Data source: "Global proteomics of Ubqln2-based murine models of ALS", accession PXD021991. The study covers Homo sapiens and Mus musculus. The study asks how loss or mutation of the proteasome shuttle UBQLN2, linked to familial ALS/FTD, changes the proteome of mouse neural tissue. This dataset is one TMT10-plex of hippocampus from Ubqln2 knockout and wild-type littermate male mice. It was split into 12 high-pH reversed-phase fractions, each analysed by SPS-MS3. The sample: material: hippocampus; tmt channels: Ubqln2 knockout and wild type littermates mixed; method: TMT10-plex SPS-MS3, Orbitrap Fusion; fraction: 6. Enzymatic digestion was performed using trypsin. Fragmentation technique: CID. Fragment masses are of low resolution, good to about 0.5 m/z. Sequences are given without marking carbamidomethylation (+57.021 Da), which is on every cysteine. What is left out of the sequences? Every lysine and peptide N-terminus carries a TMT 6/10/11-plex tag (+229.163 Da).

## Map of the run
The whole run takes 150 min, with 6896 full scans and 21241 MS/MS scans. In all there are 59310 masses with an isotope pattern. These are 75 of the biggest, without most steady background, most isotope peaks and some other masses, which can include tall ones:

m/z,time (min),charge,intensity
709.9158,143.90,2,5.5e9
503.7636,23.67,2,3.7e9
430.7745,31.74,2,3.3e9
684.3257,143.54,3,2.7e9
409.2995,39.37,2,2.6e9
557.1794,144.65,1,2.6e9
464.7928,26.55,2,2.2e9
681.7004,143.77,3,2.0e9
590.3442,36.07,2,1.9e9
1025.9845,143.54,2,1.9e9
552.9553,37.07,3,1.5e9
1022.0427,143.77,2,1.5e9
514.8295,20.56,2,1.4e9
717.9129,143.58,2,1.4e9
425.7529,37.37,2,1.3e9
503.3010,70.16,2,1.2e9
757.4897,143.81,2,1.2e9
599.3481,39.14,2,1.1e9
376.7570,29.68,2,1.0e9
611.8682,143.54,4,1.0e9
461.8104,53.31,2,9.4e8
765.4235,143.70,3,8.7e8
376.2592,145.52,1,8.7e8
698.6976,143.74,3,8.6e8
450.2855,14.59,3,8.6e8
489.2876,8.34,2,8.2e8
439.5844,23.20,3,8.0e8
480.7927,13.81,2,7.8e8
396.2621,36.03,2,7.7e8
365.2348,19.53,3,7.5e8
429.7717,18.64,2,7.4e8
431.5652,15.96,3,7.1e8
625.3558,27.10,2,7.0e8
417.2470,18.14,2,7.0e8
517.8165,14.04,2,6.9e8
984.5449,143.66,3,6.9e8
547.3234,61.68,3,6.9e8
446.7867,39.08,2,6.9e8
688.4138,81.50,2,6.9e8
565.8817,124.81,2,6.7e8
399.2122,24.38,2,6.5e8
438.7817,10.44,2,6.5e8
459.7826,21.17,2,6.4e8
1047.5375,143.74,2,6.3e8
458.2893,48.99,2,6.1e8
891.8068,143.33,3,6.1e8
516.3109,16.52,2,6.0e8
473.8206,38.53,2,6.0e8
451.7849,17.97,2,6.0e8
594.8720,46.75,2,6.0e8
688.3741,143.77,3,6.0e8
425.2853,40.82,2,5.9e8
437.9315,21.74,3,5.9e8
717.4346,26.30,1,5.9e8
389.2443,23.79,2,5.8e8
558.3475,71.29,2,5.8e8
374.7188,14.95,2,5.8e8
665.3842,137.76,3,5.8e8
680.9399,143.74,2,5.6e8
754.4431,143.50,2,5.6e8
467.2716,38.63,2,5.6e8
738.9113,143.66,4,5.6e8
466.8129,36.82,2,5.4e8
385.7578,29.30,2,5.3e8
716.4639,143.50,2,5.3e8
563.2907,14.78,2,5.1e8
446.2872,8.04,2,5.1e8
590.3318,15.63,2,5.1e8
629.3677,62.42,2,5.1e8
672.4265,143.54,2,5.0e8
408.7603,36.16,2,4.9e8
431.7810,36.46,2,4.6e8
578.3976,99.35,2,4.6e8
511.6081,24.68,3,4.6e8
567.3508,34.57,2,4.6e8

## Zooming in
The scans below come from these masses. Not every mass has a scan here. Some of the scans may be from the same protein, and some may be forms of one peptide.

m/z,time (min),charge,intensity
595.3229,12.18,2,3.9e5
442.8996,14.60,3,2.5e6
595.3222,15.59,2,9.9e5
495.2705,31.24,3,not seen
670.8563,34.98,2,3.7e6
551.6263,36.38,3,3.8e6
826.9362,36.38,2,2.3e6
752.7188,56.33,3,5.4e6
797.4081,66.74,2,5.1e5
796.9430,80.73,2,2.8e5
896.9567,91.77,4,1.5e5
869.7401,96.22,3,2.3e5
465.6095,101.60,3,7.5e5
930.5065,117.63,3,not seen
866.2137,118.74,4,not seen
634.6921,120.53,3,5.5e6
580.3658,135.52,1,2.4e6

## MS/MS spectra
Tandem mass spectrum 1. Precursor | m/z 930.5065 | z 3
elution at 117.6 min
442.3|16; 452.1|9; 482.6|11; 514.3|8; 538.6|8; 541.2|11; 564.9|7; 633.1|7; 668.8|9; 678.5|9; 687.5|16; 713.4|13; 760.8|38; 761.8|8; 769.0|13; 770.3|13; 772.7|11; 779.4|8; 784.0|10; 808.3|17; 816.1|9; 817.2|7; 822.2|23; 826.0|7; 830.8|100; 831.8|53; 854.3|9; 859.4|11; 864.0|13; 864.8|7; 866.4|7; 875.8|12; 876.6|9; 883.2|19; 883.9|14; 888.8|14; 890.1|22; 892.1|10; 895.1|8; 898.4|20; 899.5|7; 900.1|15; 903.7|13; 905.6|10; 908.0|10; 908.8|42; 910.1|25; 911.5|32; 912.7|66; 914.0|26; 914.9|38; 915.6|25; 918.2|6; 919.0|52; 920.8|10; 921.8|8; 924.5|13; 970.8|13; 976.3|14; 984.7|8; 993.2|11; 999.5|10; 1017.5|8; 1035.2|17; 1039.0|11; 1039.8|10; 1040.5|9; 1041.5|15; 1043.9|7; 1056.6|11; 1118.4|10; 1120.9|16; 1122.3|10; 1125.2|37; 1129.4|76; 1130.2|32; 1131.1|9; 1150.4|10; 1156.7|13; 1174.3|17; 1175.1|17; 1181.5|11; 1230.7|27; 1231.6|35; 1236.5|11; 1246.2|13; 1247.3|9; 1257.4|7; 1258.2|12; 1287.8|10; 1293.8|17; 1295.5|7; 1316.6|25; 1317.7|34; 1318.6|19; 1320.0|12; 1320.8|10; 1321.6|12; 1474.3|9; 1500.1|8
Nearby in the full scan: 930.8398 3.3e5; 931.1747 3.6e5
Interpretation: VLVATCTSANGKPPSAVSWETR
Match confidence: high
Peak assignments: 442.3 -> b_2, 678.5 -> y_5, 713.4 -> b_5, 772.7 -> y_12++, 830.8 -> b_12++, 908.8 -> y_15++, 919.0 -> b_14-H2O++, 1039.0 -> y_17++, 1056.6 -> b_17++, 1125.2 -> y_19++, 1129.4 -> y_10, 1130.2 -> y_10 isotope, 1231.6 -> y_21++

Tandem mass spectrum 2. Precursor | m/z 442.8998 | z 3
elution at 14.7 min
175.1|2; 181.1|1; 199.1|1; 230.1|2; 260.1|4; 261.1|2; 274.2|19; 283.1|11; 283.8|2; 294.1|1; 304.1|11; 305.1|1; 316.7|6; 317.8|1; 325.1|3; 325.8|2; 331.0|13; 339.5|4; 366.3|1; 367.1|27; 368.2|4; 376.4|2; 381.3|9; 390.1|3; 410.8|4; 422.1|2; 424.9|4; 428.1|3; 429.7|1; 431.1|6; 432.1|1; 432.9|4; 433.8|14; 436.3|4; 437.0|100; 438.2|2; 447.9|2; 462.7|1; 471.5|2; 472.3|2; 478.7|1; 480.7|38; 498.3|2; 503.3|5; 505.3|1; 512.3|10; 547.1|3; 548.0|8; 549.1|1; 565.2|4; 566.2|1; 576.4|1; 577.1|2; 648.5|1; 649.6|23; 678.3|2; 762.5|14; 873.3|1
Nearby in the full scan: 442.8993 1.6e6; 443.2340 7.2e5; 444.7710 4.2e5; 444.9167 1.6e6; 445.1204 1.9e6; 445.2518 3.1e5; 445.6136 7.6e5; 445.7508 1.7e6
Interpretation: HPTITDEER
Match confidence: very high
Peak assignments: 175.1 -> y_1, 274.2 -> b_3-H2O++ or y_4++, 283.1 -> b_3++, 304.1 -> y_2, 325.1 -> y_5++, 331.0 -> b_4-H2O++, 367.1 -> b_1, 368.2 -> b_1 isotope, 381.3 -> b_5-H2O++ or y_6++, 390.1 -> b_5++, 436.3 -> a_2, 437.0 -> precursor-H2O+++, 480.7 -> y_8++, 503.3 -> b_7-H2O++, 512.3 -> b_7++, 548.0 -> y_4, 549.1 -> y_4 isotope, 565.2 -> b_3, 566.2 -> b_3 isotope, 762.5 -> y_6

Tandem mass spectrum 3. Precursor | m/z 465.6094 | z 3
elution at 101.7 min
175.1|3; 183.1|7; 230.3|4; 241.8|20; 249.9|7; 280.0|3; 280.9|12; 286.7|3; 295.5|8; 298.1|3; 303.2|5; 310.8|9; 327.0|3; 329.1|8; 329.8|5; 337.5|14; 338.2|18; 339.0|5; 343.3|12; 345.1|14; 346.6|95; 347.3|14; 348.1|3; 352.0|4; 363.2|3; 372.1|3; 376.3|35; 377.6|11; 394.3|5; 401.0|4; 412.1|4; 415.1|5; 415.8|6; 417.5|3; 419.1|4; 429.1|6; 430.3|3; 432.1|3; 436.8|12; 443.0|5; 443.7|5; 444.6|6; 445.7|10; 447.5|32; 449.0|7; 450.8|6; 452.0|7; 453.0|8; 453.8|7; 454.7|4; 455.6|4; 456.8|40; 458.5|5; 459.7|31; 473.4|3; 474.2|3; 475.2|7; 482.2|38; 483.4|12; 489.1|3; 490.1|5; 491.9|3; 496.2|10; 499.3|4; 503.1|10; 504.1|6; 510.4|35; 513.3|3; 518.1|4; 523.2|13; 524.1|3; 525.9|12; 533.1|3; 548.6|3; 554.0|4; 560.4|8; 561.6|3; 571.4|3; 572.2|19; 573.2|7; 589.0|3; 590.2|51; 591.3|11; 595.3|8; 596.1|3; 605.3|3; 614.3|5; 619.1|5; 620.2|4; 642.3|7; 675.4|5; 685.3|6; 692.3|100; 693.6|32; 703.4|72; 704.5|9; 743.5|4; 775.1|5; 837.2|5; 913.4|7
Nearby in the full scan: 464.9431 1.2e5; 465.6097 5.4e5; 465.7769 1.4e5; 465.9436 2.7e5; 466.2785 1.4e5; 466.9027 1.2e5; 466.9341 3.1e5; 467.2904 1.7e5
Interpretation: LCSIPIHGIR
Match confidence: very high
Peak assignments: 175.1 -> y_1, 241.8 -> y_4++, 343.3 -> b_1, 345.1 -> y_3, 346.6 -> y_6++, 459.7 -> precursor-H2O+++, 482.2 -> y_4, 483.4 -> y_4 isotope, 503.1 -> b_2, 525.9 -> b_7++, 572.2 -> b_3-H2O, 573.2 -> b_3-H2O isotope, 590.2 -> b_3, 591.3 -> b_3 isotope, 595.3 -> y_5, 596.1 -> y_5 isotope, 692.3 -> y_6, 703.4 -> b_4, 704.5 -> b_4 isotope, 913.4 -> b_6

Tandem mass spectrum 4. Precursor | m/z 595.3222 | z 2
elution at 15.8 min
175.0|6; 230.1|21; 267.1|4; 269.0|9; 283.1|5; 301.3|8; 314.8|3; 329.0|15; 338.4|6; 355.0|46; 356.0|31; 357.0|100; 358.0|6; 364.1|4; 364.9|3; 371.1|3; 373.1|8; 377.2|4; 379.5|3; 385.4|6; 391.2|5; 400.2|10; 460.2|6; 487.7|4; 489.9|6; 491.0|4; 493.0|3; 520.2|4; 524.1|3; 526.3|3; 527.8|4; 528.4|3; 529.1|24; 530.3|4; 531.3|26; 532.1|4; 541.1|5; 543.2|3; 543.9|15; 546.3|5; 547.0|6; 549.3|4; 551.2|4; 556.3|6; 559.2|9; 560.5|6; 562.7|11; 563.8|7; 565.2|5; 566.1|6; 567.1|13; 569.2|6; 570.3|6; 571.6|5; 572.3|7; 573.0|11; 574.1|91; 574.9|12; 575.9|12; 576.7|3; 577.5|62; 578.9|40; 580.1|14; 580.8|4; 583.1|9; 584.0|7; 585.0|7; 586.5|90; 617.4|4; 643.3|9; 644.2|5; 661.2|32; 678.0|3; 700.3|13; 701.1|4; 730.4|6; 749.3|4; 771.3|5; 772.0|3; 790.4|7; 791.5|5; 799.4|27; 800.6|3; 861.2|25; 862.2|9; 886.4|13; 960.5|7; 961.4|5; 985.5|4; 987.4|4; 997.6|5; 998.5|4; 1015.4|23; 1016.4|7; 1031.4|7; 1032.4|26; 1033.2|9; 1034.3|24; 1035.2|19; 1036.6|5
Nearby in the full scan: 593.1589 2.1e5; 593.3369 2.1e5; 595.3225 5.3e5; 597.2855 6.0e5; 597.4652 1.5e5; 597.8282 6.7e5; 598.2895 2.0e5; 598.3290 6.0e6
Interpretation: VAENGVSER
Match confidence: very high
Peak assignments: 175.0 -> y_1, 301.3 -> a_1, 329.0 -> b_1, 400.2 -> b_2, 529.1 -> b_3 or y_5-H2O, 586.5 -> precursor-H2O++, 643.3 -> b_4, 661.2 -> y_6, 700.3 -> b_5, 701.1 -> b_5 isotope, 799.4 -> b_6, 861.2 -> y_8, 862.2 -> y_8 isotope, 886.4 -> b_7, 1015.4 -> b_8, 1016.4 -> b_8 isotope

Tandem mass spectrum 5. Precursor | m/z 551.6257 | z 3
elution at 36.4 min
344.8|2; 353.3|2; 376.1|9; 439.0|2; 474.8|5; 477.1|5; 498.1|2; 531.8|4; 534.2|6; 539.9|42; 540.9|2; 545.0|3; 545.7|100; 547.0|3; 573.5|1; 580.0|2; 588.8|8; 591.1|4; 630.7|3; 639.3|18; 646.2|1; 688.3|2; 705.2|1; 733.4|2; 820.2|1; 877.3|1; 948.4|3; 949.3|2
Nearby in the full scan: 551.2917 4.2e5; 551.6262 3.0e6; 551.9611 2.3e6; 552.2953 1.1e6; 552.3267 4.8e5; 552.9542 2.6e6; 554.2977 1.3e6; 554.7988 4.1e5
Interpretation: TWESSGANNTK
Match confidence: very high
Peak assignments: 376.1 -> y_1, 474.8 -> b_7++, 477.1 -> y_2, 531.8 -> b_8++, 545.7 -> precursor-H2O+++, 588.8 -> b_9++, 591.1 -> y_3, 639.3 -> b_10++, 948.4 -> b_7, 949.3 -> b_7 isotope

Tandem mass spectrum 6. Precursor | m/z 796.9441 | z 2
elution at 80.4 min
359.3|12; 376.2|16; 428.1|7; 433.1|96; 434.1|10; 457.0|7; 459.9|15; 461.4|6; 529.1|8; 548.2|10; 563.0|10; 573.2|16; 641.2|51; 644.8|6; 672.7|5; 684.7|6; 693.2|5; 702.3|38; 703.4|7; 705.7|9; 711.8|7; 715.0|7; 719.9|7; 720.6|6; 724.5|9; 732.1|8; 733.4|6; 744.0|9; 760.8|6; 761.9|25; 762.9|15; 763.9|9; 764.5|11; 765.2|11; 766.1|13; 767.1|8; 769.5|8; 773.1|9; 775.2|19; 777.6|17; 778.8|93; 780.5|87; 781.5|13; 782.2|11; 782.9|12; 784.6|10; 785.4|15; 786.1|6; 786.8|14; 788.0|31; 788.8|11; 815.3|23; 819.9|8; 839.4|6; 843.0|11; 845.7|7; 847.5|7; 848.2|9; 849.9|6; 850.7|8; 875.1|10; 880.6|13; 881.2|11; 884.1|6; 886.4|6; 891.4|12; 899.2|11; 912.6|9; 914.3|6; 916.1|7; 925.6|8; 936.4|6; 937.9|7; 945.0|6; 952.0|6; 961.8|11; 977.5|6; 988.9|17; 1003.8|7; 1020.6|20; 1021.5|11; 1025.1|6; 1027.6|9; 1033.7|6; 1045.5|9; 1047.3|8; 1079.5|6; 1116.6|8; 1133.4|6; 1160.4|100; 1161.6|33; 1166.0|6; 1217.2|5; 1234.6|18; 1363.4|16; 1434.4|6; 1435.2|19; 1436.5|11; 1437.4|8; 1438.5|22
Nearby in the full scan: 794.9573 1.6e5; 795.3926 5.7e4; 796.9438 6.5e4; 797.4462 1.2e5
Interpretation: ETIELTEDGK
Match confidence: very high
Peak assignments: 359.3 -> b_1 or y_1-NH3, 376.2 -> y_1, 433.1 -> y_2, 434.1 -> y_2 isotope, 459.9 -> b_2, 548.2 -> y_3, 573.2 -> b_3, 702.3 -> b_4, 703.4 -> b_4 isotope, 788.0 -> precursor-H2O++, 815.3 -> b_5, 891.4 -> y_6, 1020.6 -> y_7, 1021.5 -> y_7 isotope, 1027.6 -> b_7-H2O, 1045.5 -> b_7, 1116.6 -> y_8-NH3, 1133.4 -> y_8, 1160.4 -> b_8, 1161.6 -> b_8 isotope, 1234.6 -> y_9

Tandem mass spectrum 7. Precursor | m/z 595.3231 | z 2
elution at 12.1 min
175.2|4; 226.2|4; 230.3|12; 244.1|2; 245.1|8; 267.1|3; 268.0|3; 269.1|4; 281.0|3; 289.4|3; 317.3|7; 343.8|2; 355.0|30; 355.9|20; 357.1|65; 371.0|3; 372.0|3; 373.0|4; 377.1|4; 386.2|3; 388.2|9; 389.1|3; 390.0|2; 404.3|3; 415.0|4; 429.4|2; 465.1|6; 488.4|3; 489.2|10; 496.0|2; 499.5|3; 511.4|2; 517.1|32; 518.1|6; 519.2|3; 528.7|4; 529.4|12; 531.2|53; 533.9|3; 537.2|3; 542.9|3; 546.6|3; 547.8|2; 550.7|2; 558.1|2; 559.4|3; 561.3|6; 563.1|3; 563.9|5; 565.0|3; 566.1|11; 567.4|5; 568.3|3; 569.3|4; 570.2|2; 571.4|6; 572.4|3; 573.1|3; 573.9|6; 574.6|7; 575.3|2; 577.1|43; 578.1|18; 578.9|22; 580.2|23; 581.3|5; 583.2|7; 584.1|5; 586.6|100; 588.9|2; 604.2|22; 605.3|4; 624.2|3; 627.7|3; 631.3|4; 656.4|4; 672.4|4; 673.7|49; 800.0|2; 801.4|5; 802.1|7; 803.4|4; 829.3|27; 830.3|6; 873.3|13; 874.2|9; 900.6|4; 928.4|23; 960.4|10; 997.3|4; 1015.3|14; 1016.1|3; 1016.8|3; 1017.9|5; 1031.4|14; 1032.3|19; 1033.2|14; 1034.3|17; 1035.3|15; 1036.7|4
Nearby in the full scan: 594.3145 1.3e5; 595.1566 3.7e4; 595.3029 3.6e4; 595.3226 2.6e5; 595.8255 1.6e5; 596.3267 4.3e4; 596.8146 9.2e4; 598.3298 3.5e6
Interpretation: SAESPQVSR
Match confidence: very high
Peak assignments: 244.1 -> y_2-H2O, 388.2 -> b_2, 389.1 -> b_2 isotope, 489.2 -> y_4 or a_3, 517.1 -> b_3, 518.1 -> b_3 isotope, 586.6 -> precursor-H2O++, 604.2 -> b_4, 605.3 -> b_4 isotope, 829.3 -> b_6, 830.3 -> b_6 isotope, 873.3 -> y_8, 874.2 -> y_8 isotope, 928.4 -> b_7, 1015.3 -> b_8, 1016.1 -> b_8 isotope

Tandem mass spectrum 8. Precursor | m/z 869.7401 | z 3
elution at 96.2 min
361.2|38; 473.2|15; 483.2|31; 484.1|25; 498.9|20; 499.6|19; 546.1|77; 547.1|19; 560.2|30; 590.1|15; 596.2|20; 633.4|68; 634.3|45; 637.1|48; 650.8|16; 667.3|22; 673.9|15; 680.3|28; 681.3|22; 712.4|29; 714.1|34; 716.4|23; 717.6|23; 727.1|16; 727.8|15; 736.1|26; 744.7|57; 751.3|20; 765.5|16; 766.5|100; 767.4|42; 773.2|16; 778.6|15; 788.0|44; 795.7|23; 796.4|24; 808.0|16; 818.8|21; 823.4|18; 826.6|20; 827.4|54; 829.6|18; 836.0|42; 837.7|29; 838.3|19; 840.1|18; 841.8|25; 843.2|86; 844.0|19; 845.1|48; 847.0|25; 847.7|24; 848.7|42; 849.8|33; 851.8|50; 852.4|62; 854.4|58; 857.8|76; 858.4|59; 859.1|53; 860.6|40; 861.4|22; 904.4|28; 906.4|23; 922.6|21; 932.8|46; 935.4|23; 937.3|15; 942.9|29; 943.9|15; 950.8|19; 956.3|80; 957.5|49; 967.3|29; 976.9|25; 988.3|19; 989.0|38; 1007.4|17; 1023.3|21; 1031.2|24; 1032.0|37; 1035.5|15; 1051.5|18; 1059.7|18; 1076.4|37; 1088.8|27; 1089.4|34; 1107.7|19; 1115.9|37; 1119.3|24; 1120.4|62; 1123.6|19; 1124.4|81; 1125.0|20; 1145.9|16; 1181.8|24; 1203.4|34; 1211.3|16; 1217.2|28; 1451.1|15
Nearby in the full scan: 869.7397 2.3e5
Interpretation: GPVLAVTM(ox)GSNSEYCYSGGADAR
Match confidence: high
Peak assignments: 361.2 -> y_3, 483.2 -> b_3, 546.1 -> y_6, 547.1 -> y_6 isotope, 560.2 -> y_10++, 596.2 -> b_4, 633.4 -> y_7, 637.1 -> b_11++, 667.3 -> b_5, 680.3 -> b_12++, 744.7 -> b_13++, 766.5 -> b_6, 767.4 -> b_6 isotope, 796.4 -> y_8, 826.6 -> b_14++, 906.4 -> b_15++, 956.3 -> y_9, 1032.0 -> b_17++, 1088.8 -> b_19++, 1119.3 -> y_10, 1124.4 -> b_20++, 1181.8 -> b_21++, 1217.2 -> b_22++

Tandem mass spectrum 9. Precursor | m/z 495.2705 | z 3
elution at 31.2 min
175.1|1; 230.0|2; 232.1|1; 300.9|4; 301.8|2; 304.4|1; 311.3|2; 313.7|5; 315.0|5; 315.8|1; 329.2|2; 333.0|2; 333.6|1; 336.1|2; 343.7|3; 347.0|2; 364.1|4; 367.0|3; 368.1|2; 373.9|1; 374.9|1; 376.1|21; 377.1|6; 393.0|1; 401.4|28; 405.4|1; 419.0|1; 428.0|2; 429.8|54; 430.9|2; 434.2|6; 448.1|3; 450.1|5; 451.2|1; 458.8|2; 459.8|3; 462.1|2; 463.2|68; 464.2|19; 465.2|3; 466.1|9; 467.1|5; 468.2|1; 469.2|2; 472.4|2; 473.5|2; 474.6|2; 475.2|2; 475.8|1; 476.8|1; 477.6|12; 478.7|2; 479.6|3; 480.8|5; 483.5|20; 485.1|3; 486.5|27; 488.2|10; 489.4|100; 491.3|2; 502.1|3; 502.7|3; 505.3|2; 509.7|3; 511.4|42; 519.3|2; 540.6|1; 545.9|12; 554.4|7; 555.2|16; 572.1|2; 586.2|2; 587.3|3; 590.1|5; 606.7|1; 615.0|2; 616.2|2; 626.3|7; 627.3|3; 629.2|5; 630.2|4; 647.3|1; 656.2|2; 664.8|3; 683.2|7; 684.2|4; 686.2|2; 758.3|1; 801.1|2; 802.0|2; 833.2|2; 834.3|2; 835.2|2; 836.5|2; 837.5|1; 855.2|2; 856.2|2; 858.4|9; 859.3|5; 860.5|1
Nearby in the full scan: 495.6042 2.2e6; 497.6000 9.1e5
Interpretation: HVYGN(deam)GYSK
Match confidence: very high
Peak assignments: 343.7 -> b_4++, 376.1 -> y_1, 377.1 -> y_1 isotope, 401.4 -> b_5++, 429.8 -> b_6++, 463.2 -> y_2, 464.2 -> y_2 isotope, 466.1 -> b_2, 489.4 -> precursor-H2O+++, 509.7 -> y_7++, 511.4 -> b_7++, 545.9 -> b_8-H2O++, 555.2 -> b_8++, 626.3 -> y_3, 627.3 -> y_3 isotope, 629.2 -> b_3, 683.2 -> y_4, 686.2 -> b_4, 858.4 -> b_6, 859.3 -> b_6 isotope

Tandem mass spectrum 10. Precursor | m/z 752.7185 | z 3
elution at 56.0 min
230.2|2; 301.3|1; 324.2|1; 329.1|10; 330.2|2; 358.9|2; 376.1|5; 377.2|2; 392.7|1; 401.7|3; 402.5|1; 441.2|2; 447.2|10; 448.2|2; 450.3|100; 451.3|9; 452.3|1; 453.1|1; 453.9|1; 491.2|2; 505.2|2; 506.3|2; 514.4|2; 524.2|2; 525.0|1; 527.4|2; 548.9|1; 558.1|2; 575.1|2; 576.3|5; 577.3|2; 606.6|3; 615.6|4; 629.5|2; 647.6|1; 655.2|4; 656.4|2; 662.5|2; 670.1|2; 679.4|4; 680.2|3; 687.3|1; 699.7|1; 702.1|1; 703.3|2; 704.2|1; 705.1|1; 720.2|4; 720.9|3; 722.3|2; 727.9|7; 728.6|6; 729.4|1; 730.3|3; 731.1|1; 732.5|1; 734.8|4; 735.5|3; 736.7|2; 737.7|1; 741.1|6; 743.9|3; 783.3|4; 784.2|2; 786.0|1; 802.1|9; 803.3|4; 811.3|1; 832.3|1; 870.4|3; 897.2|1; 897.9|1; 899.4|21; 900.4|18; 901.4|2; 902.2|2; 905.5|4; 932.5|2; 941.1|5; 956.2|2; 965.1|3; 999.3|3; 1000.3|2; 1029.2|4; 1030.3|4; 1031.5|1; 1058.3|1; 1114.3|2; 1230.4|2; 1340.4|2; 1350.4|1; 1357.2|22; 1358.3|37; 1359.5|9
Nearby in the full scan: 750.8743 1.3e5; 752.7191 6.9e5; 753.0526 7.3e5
Interpretation: VPTQQSEDDQPPEEAK
Match confidence: very high
Peak assignments: 329.1 -> b_1, 376.1 -> y_1, 377.2 -> y_1 isotope, 401.7 -> y_5++, 447.2 -> y_2, 448.2 -> y_2 isotope, 450.3 -> y_6++, 514.4 -> y_7++, 576.3 -> y_3, 577.3 -> y_3 isotope, 629.5 -> y_9++, 655.2 -> b_4, 679.4 -> b_10++, 727.9 -> b_11++, 783.3 -> b_5, 802.1 -> y_5, 803.3 -> y_5 isotope, 870.4 -> b_6, 899.4 -> y_6, 905.5 -> b_14++, 999.3 -> b_7, 1000.3 -> b_7 isotope, 1357.2 -> b_10

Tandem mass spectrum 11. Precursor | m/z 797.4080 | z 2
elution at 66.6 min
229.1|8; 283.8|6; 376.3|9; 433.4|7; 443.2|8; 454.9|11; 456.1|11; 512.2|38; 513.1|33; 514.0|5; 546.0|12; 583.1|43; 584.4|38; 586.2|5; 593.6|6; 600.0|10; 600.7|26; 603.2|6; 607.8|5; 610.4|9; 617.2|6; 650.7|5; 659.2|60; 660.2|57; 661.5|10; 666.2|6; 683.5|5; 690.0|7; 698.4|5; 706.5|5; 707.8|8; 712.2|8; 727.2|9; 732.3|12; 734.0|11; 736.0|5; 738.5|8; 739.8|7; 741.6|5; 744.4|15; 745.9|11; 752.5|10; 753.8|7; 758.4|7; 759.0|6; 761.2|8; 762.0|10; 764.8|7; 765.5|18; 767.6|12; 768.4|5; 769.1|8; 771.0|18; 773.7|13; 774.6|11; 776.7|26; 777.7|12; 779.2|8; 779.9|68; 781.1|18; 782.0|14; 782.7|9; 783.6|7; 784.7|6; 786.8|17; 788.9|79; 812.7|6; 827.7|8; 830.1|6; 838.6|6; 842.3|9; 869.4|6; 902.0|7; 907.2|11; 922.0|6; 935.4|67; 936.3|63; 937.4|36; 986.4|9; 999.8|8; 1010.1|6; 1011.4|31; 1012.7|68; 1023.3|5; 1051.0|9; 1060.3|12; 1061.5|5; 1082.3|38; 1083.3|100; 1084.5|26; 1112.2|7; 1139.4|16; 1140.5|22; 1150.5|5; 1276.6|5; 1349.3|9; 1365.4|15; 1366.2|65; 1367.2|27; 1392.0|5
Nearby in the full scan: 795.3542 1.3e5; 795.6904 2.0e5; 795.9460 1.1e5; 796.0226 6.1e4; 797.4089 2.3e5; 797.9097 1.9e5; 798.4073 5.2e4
Interpretation: GGGGGGSPGPTAGPEPL
Match confidence: low
Peak assignments: 229.1 -> y_2, 512.2 -> y_5, 583.1 -> y_6, 659.2 -> b_7, 666.2 -> y_7-H2O, 935.4 -> y_10, 1011.4 -> b_11, 1061.5 -> y_12-H2O, 1082.3 -> b_12, 1139.4 -> b_13

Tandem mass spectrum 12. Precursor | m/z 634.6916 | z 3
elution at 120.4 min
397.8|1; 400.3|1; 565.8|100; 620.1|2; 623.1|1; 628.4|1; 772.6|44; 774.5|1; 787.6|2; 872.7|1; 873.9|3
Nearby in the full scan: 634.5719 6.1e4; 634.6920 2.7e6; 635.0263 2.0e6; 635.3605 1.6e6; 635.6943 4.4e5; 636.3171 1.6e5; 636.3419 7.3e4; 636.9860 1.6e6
Interpretation: unidentified

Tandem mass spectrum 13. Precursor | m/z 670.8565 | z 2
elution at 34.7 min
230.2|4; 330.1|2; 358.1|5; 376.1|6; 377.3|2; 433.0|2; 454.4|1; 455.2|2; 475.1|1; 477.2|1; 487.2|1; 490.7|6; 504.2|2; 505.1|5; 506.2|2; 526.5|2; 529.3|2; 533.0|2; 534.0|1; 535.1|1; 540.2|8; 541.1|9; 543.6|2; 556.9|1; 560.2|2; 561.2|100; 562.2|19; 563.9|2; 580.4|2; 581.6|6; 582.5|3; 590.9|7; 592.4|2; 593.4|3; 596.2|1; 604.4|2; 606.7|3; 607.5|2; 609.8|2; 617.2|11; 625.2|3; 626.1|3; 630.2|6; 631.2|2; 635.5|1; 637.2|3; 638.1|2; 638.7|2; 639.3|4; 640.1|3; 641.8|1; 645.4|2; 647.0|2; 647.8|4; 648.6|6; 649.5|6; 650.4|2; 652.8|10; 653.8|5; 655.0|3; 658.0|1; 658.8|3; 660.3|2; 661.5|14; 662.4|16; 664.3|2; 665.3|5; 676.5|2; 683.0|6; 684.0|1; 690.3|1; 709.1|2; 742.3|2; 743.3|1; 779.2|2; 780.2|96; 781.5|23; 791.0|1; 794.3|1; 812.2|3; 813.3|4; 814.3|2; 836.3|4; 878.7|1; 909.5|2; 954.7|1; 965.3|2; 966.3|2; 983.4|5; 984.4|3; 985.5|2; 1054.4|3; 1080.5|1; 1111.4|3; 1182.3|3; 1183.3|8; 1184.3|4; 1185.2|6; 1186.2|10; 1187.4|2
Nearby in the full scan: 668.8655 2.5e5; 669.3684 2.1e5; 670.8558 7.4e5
Interpretation: GAFCN(deam)GQK
Match confidence: moderate
Peak assignments: 330.1 -> a_2, 358.1 -> b_2, 376.1 -> y_1, 377.3 -> y_1 isotope, 504.2 -> y_2, 505.1 -> b_3, 506.2 -> b_3 isotope, 561.2 -> y_3, 562.2 -> y_3 isotope, 637.2 -> a_4, 661.5 -> precursor-H2O++, 665.3 -> b_4, 780.2 -> b_5, 836.3 -> y_5, 983.4 -> y_6, 984.4 -> y_6 isotope, 1054.4 -> y_7

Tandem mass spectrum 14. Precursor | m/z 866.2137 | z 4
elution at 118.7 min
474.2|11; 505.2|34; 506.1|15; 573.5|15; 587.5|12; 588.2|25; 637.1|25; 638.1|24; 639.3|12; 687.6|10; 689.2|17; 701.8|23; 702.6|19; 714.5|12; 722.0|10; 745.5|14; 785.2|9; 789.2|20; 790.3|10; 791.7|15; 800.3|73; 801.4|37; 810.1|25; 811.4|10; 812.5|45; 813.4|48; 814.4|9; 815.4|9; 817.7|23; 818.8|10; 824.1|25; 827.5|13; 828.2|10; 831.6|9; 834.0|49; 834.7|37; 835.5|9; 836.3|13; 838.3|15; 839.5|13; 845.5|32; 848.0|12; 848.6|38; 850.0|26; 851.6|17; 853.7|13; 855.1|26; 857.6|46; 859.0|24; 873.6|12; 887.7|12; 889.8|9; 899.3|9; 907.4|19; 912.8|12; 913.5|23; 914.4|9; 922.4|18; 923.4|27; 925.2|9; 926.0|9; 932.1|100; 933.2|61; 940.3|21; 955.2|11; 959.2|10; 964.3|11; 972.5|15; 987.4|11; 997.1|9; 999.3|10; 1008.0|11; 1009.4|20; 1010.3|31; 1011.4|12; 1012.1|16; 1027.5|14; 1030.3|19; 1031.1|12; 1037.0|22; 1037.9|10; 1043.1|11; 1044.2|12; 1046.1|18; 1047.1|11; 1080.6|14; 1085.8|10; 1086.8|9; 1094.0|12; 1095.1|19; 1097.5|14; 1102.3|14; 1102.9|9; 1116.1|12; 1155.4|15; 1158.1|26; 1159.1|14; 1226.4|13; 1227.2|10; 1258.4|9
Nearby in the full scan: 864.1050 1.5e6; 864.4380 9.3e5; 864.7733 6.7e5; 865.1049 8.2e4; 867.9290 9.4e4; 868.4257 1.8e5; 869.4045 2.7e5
Interpretation: KTEEVEVESEEDPILEHPPENPVK isolated at M+1
Match confidence: high
Peak assignments: 505.2 -> y_7++, 587.5 -> b_1, 800.3 -> y_12++, 815.4 -> y_5, 857.6 -> y_13++, 932.1 -> b_12++, 1030.3 -> y_16++, 1158.1 -> b_16++, 1258.4 -> y_20++

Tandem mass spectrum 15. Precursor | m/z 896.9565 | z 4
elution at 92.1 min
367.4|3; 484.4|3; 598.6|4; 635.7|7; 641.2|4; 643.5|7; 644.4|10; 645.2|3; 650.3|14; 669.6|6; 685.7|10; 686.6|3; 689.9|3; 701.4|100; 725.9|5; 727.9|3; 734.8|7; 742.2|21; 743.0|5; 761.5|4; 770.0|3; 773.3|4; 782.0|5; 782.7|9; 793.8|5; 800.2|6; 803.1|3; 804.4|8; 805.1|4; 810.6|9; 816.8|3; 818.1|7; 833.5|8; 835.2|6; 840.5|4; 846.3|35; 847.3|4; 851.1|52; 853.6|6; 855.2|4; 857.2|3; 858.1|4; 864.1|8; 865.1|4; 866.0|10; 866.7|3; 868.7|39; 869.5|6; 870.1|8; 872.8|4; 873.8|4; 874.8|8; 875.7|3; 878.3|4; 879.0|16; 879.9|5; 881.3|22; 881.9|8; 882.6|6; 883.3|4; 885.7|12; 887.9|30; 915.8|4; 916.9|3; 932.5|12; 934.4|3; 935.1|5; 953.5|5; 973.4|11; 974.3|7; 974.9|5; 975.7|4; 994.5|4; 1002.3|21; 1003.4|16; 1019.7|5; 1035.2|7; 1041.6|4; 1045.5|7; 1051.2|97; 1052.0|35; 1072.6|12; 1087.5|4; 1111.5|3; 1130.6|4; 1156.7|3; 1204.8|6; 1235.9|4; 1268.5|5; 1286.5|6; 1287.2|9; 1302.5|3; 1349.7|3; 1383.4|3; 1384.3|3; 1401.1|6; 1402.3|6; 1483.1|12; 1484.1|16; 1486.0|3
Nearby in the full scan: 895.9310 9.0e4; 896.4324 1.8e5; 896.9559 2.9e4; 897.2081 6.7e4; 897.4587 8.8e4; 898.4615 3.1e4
Interpretation: no reliable match

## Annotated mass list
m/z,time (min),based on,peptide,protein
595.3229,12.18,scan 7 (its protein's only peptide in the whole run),SAESPQVSR,Ppdpf (rests on one peptide)
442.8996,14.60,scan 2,HPTITDEER,Slc17a6
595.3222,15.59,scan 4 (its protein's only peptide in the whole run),VAENGVSER,Ehmt1 (rests on one peptide)
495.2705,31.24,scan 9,HVYGN(deam)GYSK,Nectin1
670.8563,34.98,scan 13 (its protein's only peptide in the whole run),GAFCN(deam)GQK (uncertain),"Impa1, if the peptide is right (rests on one peptide)"
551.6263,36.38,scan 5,TWESSGANNTK,Ank3
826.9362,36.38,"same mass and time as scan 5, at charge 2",TWESSGANNTK,Ank3
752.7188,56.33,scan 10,VPTQQSEDDQPPEEAK,Ank3
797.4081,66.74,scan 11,GGGGGGSPGPTAGPEPL (uncertain),"Strn4, if the peptide is right"
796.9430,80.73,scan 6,ETIELTEDGK,Slc17a6
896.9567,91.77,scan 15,no label,-
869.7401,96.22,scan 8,GPVLAVTM(ox)GSNSEYCYSGGADAR,Strn4
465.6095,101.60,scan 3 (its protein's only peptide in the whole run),LCSIPIHGIR,Impa1 (rests on one peptide)
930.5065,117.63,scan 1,VLVATCTSANGKPPSAVSWETR,Nectin1
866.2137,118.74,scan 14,KTEEVEVESEEDPILEHPPENPVK isolated at M+1,Impact
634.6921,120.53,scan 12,no label,-
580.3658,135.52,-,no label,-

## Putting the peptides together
- Scans 1 and 9: 2 peptides of Nectin-1 (Nectin1, Q9JKF6). These scans cover residues 167-188 and 393-401 of its 515 residues.
- Scans 2 and 6: 2 peptides of Vesicular glutamate transporter 2 (Slc17a6, Q8BLE7). These scans cover residues 39-48 and 271-279 of its 582 residues.
- Scans 5 and 10: 2 peptides of 480-kDa ankyrinG (Ank3, W6PPR4). These scans cover residues 2667-2682 and 2843-2853 of its 4332 residues.